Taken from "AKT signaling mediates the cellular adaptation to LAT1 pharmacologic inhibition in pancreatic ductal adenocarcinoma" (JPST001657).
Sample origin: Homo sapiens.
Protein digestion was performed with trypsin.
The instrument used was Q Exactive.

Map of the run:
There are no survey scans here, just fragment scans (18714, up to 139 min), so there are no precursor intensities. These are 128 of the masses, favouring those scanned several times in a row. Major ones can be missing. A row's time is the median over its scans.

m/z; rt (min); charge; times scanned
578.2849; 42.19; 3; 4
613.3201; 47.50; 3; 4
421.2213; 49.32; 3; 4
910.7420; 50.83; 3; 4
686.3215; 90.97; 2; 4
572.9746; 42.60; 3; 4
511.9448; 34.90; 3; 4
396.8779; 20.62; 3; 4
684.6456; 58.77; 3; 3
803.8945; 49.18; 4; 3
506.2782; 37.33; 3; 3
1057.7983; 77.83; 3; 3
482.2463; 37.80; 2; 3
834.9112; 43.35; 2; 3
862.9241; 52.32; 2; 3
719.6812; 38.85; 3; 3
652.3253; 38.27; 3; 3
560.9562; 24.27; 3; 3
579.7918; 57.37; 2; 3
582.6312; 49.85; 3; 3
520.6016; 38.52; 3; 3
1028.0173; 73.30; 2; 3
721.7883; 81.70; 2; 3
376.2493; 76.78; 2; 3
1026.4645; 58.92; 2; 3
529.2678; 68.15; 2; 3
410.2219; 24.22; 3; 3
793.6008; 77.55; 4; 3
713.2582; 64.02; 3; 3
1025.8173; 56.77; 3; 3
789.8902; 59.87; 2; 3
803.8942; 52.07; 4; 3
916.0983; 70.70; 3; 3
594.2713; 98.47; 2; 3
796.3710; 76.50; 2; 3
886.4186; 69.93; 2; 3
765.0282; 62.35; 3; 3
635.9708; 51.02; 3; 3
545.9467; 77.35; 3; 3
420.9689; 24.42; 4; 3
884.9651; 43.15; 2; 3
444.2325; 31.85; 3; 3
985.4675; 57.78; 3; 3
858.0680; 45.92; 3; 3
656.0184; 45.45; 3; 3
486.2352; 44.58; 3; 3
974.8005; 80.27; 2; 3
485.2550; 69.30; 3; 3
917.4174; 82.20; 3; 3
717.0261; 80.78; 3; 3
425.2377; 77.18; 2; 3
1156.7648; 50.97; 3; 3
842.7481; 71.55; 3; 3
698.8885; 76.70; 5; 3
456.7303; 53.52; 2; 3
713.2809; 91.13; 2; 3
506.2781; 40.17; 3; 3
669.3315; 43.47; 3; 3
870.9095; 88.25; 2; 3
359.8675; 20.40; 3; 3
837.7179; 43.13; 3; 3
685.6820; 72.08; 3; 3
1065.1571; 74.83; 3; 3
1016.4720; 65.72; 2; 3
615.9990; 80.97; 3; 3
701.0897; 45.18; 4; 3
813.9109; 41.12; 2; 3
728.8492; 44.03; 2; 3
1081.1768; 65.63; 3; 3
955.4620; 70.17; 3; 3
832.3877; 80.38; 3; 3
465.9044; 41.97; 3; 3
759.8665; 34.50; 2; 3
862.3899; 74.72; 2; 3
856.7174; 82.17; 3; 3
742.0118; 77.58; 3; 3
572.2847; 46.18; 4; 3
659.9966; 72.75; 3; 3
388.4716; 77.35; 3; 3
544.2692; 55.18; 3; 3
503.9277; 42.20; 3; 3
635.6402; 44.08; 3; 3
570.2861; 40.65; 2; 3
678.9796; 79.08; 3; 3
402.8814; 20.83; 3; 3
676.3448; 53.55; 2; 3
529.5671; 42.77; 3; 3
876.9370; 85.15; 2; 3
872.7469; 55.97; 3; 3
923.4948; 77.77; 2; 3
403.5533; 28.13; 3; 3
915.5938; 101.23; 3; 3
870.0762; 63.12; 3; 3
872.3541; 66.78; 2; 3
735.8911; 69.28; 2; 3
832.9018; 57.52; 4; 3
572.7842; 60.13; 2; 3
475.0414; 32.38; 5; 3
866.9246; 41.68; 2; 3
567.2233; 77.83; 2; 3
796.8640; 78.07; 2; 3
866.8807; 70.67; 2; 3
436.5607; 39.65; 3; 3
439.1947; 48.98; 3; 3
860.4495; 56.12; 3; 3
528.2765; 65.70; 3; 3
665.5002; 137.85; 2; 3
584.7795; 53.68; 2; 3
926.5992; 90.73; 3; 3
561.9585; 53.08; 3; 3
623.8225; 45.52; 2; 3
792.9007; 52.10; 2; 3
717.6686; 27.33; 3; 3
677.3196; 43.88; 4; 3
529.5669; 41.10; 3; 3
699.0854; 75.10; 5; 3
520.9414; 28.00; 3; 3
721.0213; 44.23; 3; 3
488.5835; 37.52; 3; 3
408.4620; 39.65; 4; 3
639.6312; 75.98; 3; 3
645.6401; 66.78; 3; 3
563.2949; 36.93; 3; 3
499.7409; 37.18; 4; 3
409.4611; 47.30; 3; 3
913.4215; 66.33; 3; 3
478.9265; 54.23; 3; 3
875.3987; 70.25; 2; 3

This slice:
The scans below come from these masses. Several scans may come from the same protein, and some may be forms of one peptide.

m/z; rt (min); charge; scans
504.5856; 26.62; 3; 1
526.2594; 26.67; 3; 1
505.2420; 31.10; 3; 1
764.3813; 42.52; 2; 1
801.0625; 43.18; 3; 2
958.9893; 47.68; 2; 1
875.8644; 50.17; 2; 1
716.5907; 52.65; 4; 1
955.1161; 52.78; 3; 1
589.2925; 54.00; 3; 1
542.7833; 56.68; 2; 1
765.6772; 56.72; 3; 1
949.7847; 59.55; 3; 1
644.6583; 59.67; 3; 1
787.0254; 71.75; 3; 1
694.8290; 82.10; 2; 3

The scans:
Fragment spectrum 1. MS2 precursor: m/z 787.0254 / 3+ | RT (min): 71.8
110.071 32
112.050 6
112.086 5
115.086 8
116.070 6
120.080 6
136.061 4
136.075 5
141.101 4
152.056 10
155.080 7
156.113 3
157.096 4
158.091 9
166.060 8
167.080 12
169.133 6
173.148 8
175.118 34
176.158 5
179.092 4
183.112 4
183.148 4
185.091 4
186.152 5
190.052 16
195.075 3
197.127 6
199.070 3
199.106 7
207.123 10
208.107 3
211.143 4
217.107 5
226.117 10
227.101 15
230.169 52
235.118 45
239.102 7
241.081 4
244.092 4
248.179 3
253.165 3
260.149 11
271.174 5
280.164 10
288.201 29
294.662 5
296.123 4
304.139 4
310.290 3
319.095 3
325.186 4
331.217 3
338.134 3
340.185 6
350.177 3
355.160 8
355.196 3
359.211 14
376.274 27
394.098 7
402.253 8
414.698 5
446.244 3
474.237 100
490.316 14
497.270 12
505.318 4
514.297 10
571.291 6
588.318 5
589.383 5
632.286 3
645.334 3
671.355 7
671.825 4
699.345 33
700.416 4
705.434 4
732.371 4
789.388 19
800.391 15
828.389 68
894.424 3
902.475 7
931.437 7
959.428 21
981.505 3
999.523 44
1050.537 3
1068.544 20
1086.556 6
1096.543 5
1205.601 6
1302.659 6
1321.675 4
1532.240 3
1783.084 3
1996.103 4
Fragment annotation:
- 175.118: y_1
- 288.201: y_2
- 514.297: y_4
- 645.334: y_5
- 732.371: y_6
- 789.388: y_7
- 902.475: y_8
- 999.523: y_9
- 359.211: b_1
- 474.237: b_2
- 571.291: b_3
- 699.345: b_4
- 828.389: b_5
- 959.428: b_6
- 158.091: y_1-NH3
- 271.174: y_2-NH3
- 497.270: y_4-NH3
- 981.505: y_9-H2O
- 1068.544: y_10-H3PO4
- 1205.601: y_11-H3PO4
- 1302.659: y_12-H3PO4
- 894.424: y_16-H3PO4++
- 331.217: a_1
- 446.244: a_2
- 671.355: a_4
- 800.391: a_5
- 931.437: a_6
- 183.148: int PL-CO
- 199.106: int PE-CO
- 207.123: int PH-CO
- 211.143: int PL
- 226.117: int PQ
- 227.101: int PE
- 235.118: int PH
- 340.185: int PEI
- 355.160: int PQE
- 355.196: int PLGS
- 110.071: H immonium
- 112.086: R-NH3 immonium
- 230.169: intact tag
Best match: (tmt)-EDPQEMPHS(ph)PLGSMPEIR, almost certain
From: Sp110 nuclear body protein (SP110, Q9HB58)

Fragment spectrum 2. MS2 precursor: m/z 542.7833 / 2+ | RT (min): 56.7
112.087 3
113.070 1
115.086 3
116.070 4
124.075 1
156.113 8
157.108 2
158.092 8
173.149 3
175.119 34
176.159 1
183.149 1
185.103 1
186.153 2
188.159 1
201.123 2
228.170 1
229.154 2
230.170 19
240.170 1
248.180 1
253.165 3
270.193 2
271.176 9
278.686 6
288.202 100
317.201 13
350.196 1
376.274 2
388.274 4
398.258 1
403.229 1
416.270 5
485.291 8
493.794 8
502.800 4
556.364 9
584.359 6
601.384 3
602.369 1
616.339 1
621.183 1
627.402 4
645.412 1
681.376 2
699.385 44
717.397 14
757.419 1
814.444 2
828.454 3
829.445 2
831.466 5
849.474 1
Fragment annotation:
- 175.119: y_1
- 288.202: y_2
- 403.229: y_3
- 317.201: b_1
- 416.270: b_2
- 157.108: y_1-H2O
- 158.092: y_1-NH3
- 270.193: y_2-H2O
- 271.176: y_2-NH3
- 398.258: b_2-H2O
- 485.291: b_3-H3PO4
- 584.359: b_4-H3PO4
- 699.385: b_5-H3PO4
- 388.274: a_2
- 493.794: p-H3PO4++
- 112.087: R-NH3 immonium
- 230.170: intact tag
Best match: (tmt)-SVS(ph)VDIR, almost certain
From: Ankyrin repeat domain-containing protein 11 (ANKRD11, Q6UB99)

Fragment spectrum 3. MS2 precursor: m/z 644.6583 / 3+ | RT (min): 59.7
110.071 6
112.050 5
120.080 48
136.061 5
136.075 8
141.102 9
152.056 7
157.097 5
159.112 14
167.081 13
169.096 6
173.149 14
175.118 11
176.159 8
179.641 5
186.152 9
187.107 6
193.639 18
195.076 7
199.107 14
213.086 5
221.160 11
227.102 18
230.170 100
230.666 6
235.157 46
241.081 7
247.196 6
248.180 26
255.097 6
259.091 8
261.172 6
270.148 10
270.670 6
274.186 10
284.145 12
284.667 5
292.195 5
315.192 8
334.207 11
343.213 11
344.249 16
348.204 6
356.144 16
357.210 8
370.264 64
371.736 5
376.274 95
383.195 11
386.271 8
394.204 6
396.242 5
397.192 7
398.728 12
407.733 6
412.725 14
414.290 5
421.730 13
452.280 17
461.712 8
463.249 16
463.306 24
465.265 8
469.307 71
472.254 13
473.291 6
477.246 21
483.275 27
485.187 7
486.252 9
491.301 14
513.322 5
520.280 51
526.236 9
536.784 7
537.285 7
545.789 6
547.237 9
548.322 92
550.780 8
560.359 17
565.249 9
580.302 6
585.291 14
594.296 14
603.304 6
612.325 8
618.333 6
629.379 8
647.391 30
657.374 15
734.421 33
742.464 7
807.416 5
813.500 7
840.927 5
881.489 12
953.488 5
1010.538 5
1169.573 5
Fragment annotation:
- 376.274: y_1
- 491.301: y_2
- 548.322: y_3
- 647.391: y_4
- 734.421: y_5
- 881.489: y_6
- 1010.538: y_7
- 386.271: b_1
- 193.639: b_1++
- 284.145: b_2++
- 397.192: b_4++
- 461.712: b_5++
- 526.236: b_6++
- 473.291: y_2-H2O
- 629.379: y_4-H2O
- 315.192: y_4-H2O++
- 469.307: b_2-H3PO4
- 235.157: b_2-H3PO4++
- 348.204: b_4-H3PO4++
- 412.725: b_5-H3PO4++
- 953.488: b_6-H3PO4
- 477.246: b_6-H3PO4++
- 550.780: b_7-H3PO4++
- 594.296: b_8-H3PO4++
- 157.097: int VG
- 159.112: int SV-CO
- 169.096: int SV-H2O
- 187.107: int SV
- 199.107: int PE-CO
- 227.102: int PE
- 241.081: int EE-H2O
- 259.091: int EE
- 356.144: int PEE
- 485.187: int PEEE
- 120.080: F immonium
- 230.170: intact tag
Best match: (tmt)-RT(ph)PEEEFSVGDK(tmt), almost certain
From: Ankyrin repeat domain-containing protein 11 (ANKRD11, Q6UB99)

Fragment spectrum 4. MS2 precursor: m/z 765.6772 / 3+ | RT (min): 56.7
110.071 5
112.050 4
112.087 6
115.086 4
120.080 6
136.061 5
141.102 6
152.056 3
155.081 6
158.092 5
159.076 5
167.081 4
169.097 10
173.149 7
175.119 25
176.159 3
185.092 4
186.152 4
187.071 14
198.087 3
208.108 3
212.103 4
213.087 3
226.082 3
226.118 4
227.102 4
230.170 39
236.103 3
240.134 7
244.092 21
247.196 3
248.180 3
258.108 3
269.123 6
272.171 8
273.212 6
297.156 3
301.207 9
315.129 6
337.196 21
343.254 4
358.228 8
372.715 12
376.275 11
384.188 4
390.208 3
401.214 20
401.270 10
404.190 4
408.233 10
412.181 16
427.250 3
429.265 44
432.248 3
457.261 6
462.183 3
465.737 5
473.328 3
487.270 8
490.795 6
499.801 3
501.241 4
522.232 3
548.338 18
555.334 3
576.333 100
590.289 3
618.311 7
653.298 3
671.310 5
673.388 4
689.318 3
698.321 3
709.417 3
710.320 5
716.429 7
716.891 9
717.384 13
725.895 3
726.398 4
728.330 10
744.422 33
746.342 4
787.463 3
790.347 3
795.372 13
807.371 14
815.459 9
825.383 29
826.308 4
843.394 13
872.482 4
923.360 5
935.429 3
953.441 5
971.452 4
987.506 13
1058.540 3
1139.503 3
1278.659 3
Fragment annotation:
- 175.119: y_1
- 401.214: y_3
- 826.308: y_8
- 923.360: y_9
- 462.183: y_9++
- 301.207: b_1
- 358.228: b_2
- 429.265: b_3
- 576.333: b_4
- 673.388: b_5
- 744.422: b_6
- 815.459: b_7
- 872.482: b_8
- 987.506: b_9
- 1058.540: b_10
- 158.092: y_1-NH3
- 384.188: y_3-NH3
- 671.310: y_7-H3PO4
- 728.330: y_8-H3PO4
- 825.383: y_9-H3PO4
- 953.441: y_11-H3PO4
- 1139.503: y_13-H3PO4
- 273.212: a_1
- 401.270: a_3
- 548.338: a_4
- 716.429: a_6
- 787.463: a_7
- 141.102: int PA-CO
- 155.081: int PG
- 159.076: int DA-CO
- 169.097: int PA
- 187.071: int DA
- 212.103: int PGG
- 226.118: int GAP
- 227.102: int PE
- 240.134: int PAA
- 244.092: int AGD
- 258.108: int AGE
- 269.123: int PGGG
- 297.156: int PAAG
- 315.129: int AAGD
- 412.181: int PAAGD
- 112.087: R-NH3 immonium
- 120.080: F immonium
- 230.170: intact tag
Best match: (tmt)-AGAFPAAGDAGEGAPGGGSS(ph)PER, more likely than not; else (tmt)-AGAFPAAGDAGEGAPGGGS(ph)SPER, less likely
The peaks do not settle the modification site.
From: Proline and serine-rich protein 2 (PROSER2, Q86WR7)

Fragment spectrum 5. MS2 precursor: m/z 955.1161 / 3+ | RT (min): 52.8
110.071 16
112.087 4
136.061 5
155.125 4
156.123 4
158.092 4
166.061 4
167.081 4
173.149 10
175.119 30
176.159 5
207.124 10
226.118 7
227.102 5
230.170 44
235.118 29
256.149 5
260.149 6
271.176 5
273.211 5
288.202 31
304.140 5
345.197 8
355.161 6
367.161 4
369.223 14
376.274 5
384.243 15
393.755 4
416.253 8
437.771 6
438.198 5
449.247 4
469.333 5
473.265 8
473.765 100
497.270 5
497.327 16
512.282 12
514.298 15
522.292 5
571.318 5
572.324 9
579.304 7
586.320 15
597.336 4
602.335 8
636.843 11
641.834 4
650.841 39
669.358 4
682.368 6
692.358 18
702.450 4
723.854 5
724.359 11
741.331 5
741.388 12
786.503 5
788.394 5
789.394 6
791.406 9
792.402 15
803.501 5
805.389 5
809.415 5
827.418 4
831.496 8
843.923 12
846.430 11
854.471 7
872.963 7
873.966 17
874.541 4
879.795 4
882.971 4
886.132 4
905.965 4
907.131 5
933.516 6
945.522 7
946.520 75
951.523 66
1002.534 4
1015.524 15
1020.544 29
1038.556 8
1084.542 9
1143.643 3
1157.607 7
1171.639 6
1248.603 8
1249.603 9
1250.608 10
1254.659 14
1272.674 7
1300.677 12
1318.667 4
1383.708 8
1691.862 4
Relative to scan 1, this peptide measures about 504.27 Da heavier. Recurring here: that scan's y_1, y_2 and y_4.
Fragment annotation:
- 175.119: y_1
- 288.202: y_2
- 514.298: y_4
- 805.389: y_7
- 1015.524: y_9
- 345.197: b_1
- 702.450: b_2
- 831.496: b_3
- 416.253: b_3++
- 946.520: b_4
- 473.765: b_4++
- 522.292: b_5++
- 1171.639: b_6
- 586.320: b_6++
- 1300.677: b_7
- 650.841: b_7++
- 724.359: b_8++
- 158.092: y_1-NH3
- 271.176: y_2-NH3
- 497.270: y_4-NH3
- 597.336: y_5-CH4SO
- 741.388: y_7-CH4SO
- 854.471: y_8-CH4SO
- 951.523: y_9-CH4SO
- 1084.542: y_10-H3PO4
- 1318.667: y_12-H3PO4
- 641.834: b_7-H2O++
- 1383.708: b_8-CH4SO
- 803.501: a_3
- 1143.643: a_6
- 1272.674: a_7
- 355.161: int PQE
- 602.335: int K(tmt)ED
- 110.071: H immonium
- 112.087: R-NH3 immonium
- 230.170: intact tag
Best match: (tmt)-DK(tmt)EDPQEM(ox)PHS(ph)PLGSM(ox)PEIR, almost certain
From: Sp110 nuclear body protein (SP110, Q9HB58)

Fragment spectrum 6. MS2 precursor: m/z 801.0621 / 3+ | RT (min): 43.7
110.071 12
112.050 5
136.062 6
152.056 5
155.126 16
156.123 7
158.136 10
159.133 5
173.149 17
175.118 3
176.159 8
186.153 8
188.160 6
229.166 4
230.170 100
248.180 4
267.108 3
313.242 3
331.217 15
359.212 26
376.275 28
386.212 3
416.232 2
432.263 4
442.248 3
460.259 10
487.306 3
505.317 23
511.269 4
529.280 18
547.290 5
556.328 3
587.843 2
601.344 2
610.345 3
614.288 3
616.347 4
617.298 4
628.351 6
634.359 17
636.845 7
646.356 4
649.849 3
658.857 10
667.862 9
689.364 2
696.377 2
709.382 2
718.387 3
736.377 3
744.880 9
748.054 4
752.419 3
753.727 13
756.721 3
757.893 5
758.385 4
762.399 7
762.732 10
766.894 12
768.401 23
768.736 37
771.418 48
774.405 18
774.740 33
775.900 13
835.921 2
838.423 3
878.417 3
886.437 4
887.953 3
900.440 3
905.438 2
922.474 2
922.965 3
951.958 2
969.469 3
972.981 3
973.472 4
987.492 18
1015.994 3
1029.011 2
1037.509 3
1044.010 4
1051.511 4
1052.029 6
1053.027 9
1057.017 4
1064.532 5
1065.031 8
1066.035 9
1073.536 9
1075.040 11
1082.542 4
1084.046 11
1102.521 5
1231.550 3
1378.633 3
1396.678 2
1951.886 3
Fragment annotation:
- 376.275: y_1
- 505.317: y_2
- 634.359: y_3
- 771.418: y_4
- 386.212: y_4++
- 886.437: y_5
- 987.492: y_6
- 1102.521: y_7
- 1231.550: y_8
- 878.417: y_10++
- 359.212: b_1
- 460.259: b_2
- 547.290: b_3
- 646.356: b_4
- 487.306: y_2-H2O
- 616.347: y_3-H2O
- 922.474: y_12-H3PO4++
- 442.248: b_2-H2O
- 529.280: b_3-H2O
- 628.351: b_4-H2O
- 601.344: b_7-H3PO4++
- 1396.678: b_8-H2O
- 658.857: b_8-H3PO4++
- 709.382: b_9-H3PO4++
- 766.894: b_10-H3PO4++
- 331.217: a_1
- 432.263: a_2
- 768.401: p-H3PO4+++
- 110.071: H immonium
- 230.170: intact tag
- 768.736: p-H3PO4+++ isotope
Best match: (tmt)-ETSVS(ph)K(tmt)EDTDHEEK(tmt), highly likely
From: PC4 and SFRS1-interacting protein (PSIP1, O75475)

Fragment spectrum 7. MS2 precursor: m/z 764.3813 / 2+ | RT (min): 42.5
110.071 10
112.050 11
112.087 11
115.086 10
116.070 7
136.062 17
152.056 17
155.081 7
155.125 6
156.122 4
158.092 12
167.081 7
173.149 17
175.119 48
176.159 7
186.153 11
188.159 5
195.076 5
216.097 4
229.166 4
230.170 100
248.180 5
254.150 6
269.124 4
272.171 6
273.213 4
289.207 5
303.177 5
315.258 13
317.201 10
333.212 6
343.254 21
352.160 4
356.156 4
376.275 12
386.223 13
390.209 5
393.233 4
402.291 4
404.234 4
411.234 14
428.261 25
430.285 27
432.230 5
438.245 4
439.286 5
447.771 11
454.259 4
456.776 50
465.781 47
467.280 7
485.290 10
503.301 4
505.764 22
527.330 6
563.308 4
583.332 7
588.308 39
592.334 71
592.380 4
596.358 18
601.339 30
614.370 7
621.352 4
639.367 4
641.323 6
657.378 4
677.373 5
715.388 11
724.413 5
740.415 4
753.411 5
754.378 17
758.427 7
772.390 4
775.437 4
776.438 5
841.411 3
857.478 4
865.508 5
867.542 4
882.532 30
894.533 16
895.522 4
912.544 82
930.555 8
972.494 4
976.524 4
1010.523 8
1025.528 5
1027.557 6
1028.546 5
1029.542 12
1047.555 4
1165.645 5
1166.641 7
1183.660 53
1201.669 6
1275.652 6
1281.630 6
Fragment annotation:
- 175.119: y_1
- 272.171: y_2
- 317.201: b_1
- 454.259: b_2
- 753.411: b_5
- 158.092: y_1-NH3
- 438.245: y_4-H3PO4
- 677.373: y_7-H3PO4
- 976.524: y_10-H3PO4
- 289.207: a_1
- 715.388: p-H3PO4++
- 110.071: H immonium
- 112.087: R-NH3 immonium
- 230.170: intact tag
Best match: (tmt)-SHGLEPAAPS(ph)PR, highly likely
From: Proline-rich protein 12 (PRR12, Q9ULL5)

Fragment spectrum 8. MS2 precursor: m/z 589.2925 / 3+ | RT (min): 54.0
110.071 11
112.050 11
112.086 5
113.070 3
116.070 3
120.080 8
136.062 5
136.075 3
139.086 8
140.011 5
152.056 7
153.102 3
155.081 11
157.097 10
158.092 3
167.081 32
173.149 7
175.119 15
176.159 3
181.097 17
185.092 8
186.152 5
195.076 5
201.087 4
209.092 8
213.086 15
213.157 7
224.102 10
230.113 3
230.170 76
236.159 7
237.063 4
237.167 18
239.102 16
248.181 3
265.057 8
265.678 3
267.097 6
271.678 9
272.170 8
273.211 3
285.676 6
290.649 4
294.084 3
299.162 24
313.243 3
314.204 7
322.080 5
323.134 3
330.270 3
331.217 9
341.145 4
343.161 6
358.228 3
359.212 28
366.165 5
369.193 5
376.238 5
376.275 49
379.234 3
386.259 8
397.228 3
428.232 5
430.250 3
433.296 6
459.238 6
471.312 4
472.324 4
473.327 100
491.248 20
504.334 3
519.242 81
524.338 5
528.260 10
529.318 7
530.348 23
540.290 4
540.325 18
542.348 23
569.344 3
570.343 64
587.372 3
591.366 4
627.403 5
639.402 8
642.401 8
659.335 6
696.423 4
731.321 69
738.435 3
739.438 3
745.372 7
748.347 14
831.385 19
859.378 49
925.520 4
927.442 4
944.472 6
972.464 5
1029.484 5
Fragment annotation:
- 376.275: y_1
- 473.327: y_2
- 237.167: y_2++
- 369.193: y_4++
- 359.212: b_1
- 519.242: b_2
- 731.321: b_4
- 859.378: b_5
- 972.464: b_6
- 1029.484: b_7
- 542.348: y_3-H3PO4
- 271.678: y_3-H3PO4++
- 639.402: y_4-H3PO4
- 696.423: y_5-H3PO4
- 331.217: a_1
- 491.248: a_2
- 831.385: a_5
- 944.472: a_6
- 155.081: int GP
- 185.092: int PD-CO
- 213.086: int PD
- 237.063: int PS(ph)-CO
- 265.057: int PS(ph)
- 322.080: int GPS(ph)
- 341.145: int PDQ
- 230.170: intact tag
Best match: (tmt)-EC(cam)PDQLGPS(ph)PK(tmt), almost certain
From: Nuclear receptor coactivator 2 (NCOA2, Q15596)

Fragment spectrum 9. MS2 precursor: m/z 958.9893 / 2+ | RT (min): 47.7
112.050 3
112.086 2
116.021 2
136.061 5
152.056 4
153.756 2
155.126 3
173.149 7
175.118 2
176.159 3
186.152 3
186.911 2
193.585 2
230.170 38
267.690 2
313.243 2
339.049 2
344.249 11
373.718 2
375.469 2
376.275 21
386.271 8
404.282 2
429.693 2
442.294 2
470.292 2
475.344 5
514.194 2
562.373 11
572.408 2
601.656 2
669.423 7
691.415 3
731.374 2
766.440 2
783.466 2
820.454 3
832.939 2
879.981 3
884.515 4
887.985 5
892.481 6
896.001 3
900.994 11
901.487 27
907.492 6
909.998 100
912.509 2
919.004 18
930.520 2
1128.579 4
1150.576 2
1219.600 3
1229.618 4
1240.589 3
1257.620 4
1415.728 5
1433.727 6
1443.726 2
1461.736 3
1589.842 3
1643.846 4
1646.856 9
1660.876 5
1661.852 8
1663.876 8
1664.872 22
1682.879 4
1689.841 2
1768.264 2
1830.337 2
Fragment annotation:
- 376.275: y_1
- 475.344: y_2
- 562.373: y_3
- 691.415: y_4
- 820.454: y_5
- 907.492: y_6
- 1150.576: y_8
- 386.271: b_1
- 1219.600: y_9-H3PO4
- 1433.727: y_11-H3PO4
- 470.292: b_2-NH3
- 669.423: b_4-H3PO4
- 783.466: b_5-H3PO4
- 912.509: b_6-H3PO4
- 1128.579: b_8-H3PO4
- 1257.620: b_9-H3PO4
- 1443.726: b_11-H3PO4
- 572.408: a_3
- 909.998: p-H3PO4++
- 112.086: R-NH3 immonium
- 230.170: intact tag
Best match: (tmt)-RTLS(ph)NESEESVK(tmt), highly likely
From: Lysine-specific demethylase 2B (KDM2B, Q8NHM5)

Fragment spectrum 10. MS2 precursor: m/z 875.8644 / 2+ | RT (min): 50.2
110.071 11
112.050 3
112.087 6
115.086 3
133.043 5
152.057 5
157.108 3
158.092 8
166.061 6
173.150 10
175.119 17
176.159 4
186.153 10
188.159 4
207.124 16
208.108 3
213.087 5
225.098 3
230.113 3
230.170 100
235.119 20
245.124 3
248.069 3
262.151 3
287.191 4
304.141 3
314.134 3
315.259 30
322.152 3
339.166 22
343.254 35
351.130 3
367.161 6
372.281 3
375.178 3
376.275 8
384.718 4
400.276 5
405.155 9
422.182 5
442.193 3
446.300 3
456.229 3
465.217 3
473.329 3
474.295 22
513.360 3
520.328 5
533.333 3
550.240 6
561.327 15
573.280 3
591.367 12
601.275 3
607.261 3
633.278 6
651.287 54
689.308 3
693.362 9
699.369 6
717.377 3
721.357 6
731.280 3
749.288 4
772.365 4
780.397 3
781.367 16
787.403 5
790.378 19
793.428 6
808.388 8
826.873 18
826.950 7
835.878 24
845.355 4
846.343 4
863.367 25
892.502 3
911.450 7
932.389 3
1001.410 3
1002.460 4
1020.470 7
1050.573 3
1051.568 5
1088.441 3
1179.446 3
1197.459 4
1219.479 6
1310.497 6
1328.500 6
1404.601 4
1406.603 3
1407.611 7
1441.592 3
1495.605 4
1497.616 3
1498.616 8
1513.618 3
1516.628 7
Fragment annotation:
- 175.119: y_1
- 262.151: y_2
- 422.182: y_3
- 550.240: y_4
- 651.287: y_5
- 863.367: y_7
- 343.254: b_1
- 474.295: b_2
- 561.327: b_3
- 721.357: b_4
- 157.108: y_1-H2O
- 158.092: y_1-NH3
- 245.124: y_2-NH3
- 405.155: y_3-NH3
- 633.278: y_5-H2O
- 749.288: y_6-NH3
- 845.355: y_7-H2O
- 846.343: y_7-NH3
- 932.389: y_8-H3PO4
- 1179.446: y_10-H3PO4
- 1310.497: y_11-H3PO4
- 790.378: b_5-H3PO4
- 1002.460: b_7-H3PO4
- 315.259: a_1
- 446.300: a_2
- 533.333: a_3
- 693.362: a_4
- 826.873: p-H3PO4++
- 314.134: int PDT
- 442.193: int PDTQ
- 112.087: R-NH3 immonium
- 133.043: C(cam) immonium
- 230.170: intact tag
Best match: (tmt)-IMSC(cam)S(ph)PDTQC(cam)SR, almost certain
From: (E3-independent) E2 ubiquitin-conjugating enzyme (UBE2O, Q9C0C9)

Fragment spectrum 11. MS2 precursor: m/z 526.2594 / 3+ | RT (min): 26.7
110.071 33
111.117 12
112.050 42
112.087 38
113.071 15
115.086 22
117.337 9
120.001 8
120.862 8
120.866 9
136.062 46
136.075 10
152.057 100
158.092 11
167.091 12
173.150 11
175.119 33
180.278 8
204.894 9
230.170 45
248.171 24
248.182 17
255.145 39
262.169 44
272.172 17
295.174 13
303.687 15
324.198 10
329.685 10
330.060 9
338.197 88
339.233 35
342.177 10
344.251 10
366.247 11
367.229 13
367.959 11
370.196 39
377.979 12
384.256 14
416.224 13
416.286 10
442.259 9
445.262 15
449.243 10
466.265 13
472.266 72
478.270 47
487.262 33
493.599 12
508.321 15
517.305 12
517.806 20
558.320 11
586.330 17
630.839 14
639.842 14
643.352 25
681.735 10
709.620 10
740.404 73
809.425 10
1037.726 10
Fragment annotation:
- 175.119: y_1
- 272.172: y_2
- 416.224: y_4
- 487.262: y_5
- 586.330: y_6
- 643.352: y_7
- 740.404: y_8
- 367.229: b_1
- 262.169: b_2++
- 158.092: y_1-NH3
- 255.145: y_2-NH3
- 342.177: y_3-NH3
- 809.425: y_9-H3PO4
- 370.196: b_4-H3PO4++
- 339.233: a_1
- 493.599: p-H3PO4+++
- 110.071: H immonium
- 112.087: R-NH3 immonium
- 230.170: intact tag
Best match: (tmt)-HRM(ox)S(ph)PGVAGSPR, almost certain
From: Nuclear receptor coactivator 2 (NCOA2, Q15596)

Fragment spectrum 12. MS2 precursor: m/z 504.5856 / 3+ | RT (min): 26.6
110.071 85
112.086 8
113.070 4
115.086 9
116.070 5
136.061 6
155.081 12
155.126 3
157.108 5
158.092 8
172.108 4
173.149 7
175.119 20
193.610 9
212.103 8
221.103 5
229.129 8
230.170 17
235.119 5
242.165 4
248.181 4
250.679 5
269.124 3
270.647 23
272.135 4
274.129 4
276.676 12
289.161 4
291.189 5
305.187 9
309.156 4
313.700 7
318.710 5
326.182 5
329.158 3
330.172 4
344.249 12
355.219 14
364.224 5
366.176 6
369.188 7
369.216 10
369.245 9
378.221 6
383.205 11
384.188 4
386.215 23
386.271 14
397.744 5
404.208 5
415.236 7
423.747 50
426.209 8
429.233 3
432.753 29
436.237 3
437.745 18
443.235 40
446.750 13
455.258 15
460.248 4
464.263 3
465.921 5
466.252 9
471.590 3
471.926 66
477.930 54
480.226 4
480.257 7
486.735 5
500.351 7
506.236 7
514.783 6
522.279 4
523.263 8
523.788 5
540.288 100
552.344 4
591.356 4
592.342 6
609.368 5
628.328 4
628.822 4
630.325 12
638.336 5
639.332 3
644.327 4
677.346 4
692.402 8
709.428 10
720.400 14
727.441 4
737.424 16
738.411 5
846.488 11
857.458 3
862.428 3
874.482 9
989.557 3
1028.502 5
Fragment annotation:
- 175.119: y_1
- 289.161: y_3
- 386.215: y_4
- 193.610: y_4++
- 443.235: y_5
- 540.288: y_6
- 270.647: y_6++
- 677.346: y_7
- 862.428: y_9
- 386.271: b_1
- 242.165: b_2++
- 486.735: b_6++
- 157.108: y_1-H2O
- 158.092: y_1-NH3
- 272.135: y_3-NH3
- 369.188: y_4-NH3
- 426.209: y_5-NH3
- 523.263: y_6-NH3
- 1028.502: y_11-H3PO4
- 552.344: b_3-H3PO4
- 276.676: b_3-H3PO4++
- 609.368: b_4-H3PO4
- 305.187: b_4-H3PO4++
- 737.424: b_5-H3PO4
- 369.216: b_5-H3PO4++
- 874.482: b_6-H3PO4
- 437.745: b_6-H3PO4++
- 514.783: b_8-H3PO4++
- 471.926: p-H3PO4+++
- 155.081: int PG
- 212.103: int GPG
- 235.119: int HP
- 269.124: int GPGG
- 309.156: int PGPG
- 366.176: int PGPGG
- 110.071: H immonium
- 112.086: R-NH3 immonium
- 230.170: intact tag
Best match: (tmt)-RPS(ph)GQHPGPGGR, almost certain
From: Isoform 2 of Diacylglycerol kinase zeta (DGKZ, Q13574-1)

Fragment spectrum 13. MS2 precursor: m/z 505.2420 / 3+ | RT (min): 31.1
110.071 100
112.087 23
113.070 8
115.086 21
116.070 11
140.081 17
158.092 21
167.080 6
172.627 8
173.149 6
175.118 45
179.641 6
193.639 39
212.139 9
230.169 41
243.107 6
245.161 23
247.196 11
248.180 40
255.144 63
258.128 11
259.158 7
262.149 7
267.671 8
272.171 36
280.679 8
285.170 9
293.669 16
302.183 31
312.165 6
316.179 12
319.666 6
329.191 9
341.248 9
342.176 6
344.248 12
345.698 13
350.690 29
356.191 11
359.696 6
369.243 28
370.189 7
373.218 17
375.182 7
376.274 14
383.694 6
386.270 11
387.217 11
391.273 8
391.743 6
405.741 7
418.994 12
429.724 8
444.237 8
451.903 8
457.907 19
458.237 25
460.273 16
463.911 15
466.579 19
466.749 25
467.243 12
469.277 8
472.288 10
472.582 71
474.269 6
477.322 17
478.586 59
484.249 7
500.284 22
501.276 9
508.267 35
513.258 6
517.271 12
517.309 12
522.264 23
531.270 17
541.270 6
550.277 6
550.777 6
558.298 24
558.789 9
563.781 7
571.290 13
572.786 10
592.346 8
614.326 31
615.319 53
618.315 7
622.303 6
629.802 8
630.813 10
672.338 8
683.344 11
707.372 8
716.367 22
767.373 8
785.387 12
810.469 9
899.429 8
Fragment annotation:
- 175.118: y_1
- 272.171: y_2
- 373.218: y_3
- 501.276: y_4
- 558.298: y_5
- 615.319: y_6
- 716.367: y_7
- 386.270: b_1
- 193.639: b_1++
- 517.309: b_2
- 259.158: b_2++
- 316.179: b_3++
- 158.092: y_1-NH3
- 255.144: y_2-NH3
- 356.191: y_3-NH3
- 484.249: y_4-NH3
- 541.270: y_5-NH3
- 785.387: y_8-H3PO4
- 899.429: y_9-H3PO4
- 500.284: b_2-NH3
- 614.326: b_3-NH3
- 350.690: b_4-H3PO4++
- 429.724: b_6-H3PO4++
- 458.237: b_7-H3PO4++
- 522.264: b_8-H3PO4++
- 572.786: b_9-H3PO4++
- 472.582: p-H3PO4+++
- 243.107: int GGQ
- 112.087: R-NH3 immonium
- 230.169: intact tag
Best match: (tmt)-RMNS(ph)TGGQTPR, almost certain
From: Protein IWS1 homolog (IWS1, Q96ST2)

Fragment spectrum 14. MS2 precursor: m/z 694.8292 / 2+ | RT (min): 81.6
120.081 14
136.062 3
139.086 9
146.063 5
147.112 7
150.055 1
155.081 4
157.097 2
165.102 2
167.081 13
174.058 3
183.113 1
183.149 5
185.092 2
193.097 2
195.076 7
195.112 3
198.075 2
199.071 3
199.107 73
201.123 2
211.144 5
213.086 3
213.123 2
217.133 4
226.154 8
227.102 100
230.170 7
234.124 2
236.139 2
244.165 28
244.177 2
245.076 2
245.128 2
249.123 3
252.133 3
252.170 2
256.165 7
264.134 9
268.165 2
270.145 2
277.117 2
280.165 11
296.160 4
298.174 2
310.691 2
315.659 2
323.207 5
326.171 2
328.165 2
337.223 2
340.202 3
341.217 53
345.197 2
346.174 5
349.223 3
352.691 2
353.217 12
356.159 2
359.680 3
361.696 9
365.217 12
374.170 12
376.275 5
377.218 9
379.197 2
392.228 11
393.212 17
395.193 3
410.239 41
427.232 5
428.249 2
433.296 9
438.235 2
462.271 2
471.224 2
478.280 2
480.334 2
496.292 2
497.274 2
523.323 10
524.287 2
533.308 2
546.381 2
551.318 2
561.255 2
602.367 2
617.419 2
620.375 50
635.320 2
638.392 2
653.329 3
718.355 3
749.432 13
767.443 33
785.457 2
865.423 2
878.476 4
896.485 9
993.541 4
Fragment annotation: no ion series assigned
Best match: not identified

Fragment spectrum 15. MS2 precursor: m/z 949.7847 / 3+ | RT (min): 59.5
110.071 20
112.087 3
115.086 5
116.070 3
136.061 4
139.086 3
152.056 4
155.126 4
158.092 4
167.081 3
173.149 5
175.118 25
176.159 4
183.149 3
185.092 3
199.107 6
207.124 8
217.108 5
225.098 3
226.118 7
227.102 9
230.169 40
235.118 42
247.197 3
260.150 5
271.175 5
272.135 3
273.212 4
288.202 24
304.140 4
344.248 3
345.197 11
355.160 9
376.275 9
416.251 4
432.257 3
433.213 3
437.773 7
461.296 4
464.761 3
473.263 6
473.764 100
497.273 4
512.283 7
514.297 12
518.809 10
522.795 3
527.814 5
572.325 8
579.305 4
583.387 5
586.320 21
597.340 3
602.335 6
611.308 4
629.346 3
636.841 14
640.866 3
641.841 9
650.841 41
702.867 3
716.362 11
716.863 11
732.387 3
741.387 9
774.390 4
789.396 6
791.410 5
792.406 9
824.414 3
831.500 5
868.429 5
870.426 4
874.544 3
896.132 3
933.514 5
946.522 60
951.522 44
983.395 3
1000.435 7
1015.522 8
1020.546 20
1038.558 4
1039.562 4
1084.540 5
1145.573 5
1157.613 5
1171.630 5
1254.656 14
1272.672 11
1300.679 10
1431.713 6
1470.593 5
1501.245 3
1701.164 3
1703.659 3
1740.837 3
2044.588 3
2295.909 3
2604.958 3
Against scan 5, this peptide measures about 15.99 Da lighter. Recurring here: scan 5's b_6, b_6++, b_7, b_7++, y_1, y_2, y_4 and y_9. Moved by the same mass, divided by the ion's charge: that scan's b_8++ to 716.362.
Fragment annotation:
- 175.118: y_1
- 288.202: y_2
- 514.297: y_4
- 1015.522: y_9
- 345.197: b_1
- 831.500: b_3
- 416.251: b_3++
- 946.522: b_4
- 473.764: b_4++
- 1171.630: b_6
- 586.320: b_6++
- 1300.679: b_7
- 650.841: b_7++
- 1431.713: b_8
- 716.362: b_8++
- 158.092: y_1-NH3
- 271.175: y_2-NH3
- 497.273: y_4-NH3
- 741.387: y_7-CH4SO
- 951.522: y_9-CH4SO
- 1084.540: y_10-H3PO4
- 611.308: y_11-H3PO4++
- 464.761: b_4-H2O++
- 641.841: b_7-H2O++
- 824.414: b_10-H2O++
- 1272.672: a_7
- 199.107: int PE-CO
- 207.124: int PH-CO
- 226.118: int PQ
- 227.102: int PE
- 235.118: int PH
- 355.160: int PQE
- 602.335: int K(tmt)ED
- 110.071: H immonium
- 112.087: R-NH3 immonium
- 230.169: intact tag
- 716.863: b_8++ isotope
Best match: (tmt)-DK(tmt)EDPQEMPHS(ph)PLGSM(ox)PEIR, almost certain
From: Sp110 nuclear body protein (SP110, Q9HB58)

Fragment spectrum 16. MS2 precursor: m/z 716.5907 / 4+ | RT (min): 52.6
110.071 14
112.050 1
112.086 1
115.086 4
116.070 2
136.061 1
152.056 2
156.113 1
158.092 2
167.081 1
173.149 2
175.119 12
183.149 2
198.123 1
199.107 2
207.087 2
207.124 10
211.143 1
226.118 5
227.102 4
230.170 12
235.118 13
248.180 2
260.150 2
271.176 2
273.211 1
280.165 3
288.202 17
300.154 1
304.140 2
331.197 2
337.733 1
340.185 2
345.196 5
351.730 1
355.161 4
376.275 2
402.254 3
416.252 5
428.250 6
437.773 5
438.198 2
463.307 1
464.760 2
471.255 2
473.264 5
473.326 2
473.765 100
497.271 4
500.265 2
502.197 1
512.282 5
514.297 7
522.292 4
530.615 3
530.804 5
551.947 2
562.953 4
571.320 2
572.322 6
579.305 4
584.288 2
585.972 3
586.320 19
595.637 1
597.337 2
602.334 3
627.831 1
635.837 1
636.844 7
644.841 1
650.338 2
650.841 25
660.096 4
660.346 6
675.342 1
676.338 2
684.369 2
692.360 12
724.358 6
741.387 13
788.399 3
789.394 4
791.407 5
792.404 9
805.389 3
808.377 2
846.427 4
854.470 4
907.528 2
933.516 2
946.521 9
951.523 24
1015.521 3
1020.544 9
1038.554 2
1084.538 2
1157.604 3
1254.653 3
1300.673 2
The same neutral mass as scan 5, in a different charge state and at about the same time. The peaks in common include scan 5's b_7, b_7++, b_8++, y_1, y_2, y_4, y_7 and y_9.
Fragment annotation:
- 175.119: y_1
- 288.202: y_2
- 514.297: y_4
- 805.389: y_7
- 1015.521: y_9
- 345.196: b_1
- 351.730: b_2++
- 416.252: b_3++
- 946.521: b_4
- 473.765: b_4++
- 522.292: b_5++
- 586.320: b_6++
- 1300.673: b_7
- 650.841: b_7++
- 724.358: b_8++
- 158.092: y_1-NH3
- 271.176: y_2-NH3
- 497.271: y_4-NH3
- 597.337: y_5-CH4SO
- 684.369: y_6-CH4SO
- 741.387: y_7-CH4SO
- 854.470: y_8-CH4SO
- 951.523: y_9-CH4SO
- 1084.538: y_10-H3PO4
- 464.760: b_4-H2O++
- 183.149: int PL-CO
- 198.123: int PQ-CO
- 199.107: int PE-CO
- 207.124: int PH-CO
- 211.143: int PL
- 226.118: int PQ
- 227.102: int PE
- 235.118: int PH
- 340.185: int PEI
- 355.161: int PQE
- 502.197: int PQEM(ox)
- 602.334: int K(tmt)ED
- 110.071: H immonium
- 112.086: R-NH3 immonium
- 230.170: intact tag
Best match: (tmt)-DK(tmt)EDPQEM(ox)PHS(ph)PLGSM(ox)PEIR, almost certain
From: Sp110 nuclear body protein (SP110, Q9HB58)

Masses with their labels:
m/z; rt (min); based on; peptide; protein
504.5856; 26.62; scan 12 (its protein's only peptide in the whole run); (tmt)-RPS(ph)GQHPGPGGR; DGKZ (rests on one peptide)
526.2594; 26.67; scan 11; (tmt)-HRM(ox)S(ph)PGVAGSPR; NCOA2
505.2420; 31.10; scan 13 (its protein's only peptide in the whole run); (tmt)-RMNS(ph)TGGQTPR; IWS1 (rests on one peptide)
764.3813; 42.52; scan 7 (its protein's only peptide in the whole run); (tmt)-SHGLEPAAPS(ph)PR; PRR12 (rests on one peptide)
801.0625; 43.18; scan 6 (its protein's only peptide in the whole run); (tmt)-ETSVS(ph)K(tmt)EDTDHEEK(tmt); PSIP1 (rests on one peptide)
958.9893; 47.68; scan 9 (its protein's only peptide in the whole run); (tmt)-RTLS(ph)NESEESVK(tmt); KDM2B (rests on one peptide)
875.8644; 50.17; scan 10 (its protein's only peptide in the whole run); (tmt)-IMSC(cam)S(ph)PDTQC(cam)SR; UBE2O (rests on one peptide)
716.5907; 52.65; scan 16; (tmt)-DK(tmt)EDPQEM(ox)PHS(ph)PLGSM(ox)PEIR; SP110
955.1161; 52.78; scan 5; (tmt)-DK(tmt)EDPQEM(ox)PHS(ph)PLGSM(ox)PEIR; SP110
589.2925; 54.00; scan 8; (tmt)-EC(cam)PDQLGPS(ph)PK(tmt); NCOA2
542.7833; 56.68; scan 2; (tmt)-SVS(ph)VDIR; ANKRD11
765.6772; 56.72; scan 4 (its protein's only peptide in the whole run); (tmt)-AGAFPAAGDAGEGAPGGGSS(ph)PER (site uncertain); PROSER2 (rests on one peptide)
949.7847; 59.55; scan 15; (tmt)-DK(tmt)EDPQEMPHS(ph)PLGSM(ox)PEIR; SP110
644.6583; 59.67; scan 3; (tmt)-RT(ph)PEEEFSVGDK(tmt); ANKRD11
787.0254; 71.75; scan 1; (tmt)-EDPQEMPHS(ph)PLGSMPEIR; SP110
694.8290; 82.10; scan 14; unlabelled; -

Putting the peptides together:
- Scans 1, 5, 15 and 16: 2 peptides of Sp110 nuclear body protein (SP110, Q9HB58). These scans cover residues 234-253 of its 689 residues.
- Scans 2 and 3: 2 peptides of Ankyrin repeat domain-containing protein 11 (ANKRD11, Q6UB99). These scans cover residues 1790-1808 of its 2663 residues.
- Scans 8 and 11: 2 peptides of Nuclear receptor coactivator 2 (NCOA2, Q15596). These scans cover residues 21-31 and 490-501 of its 1464 residues.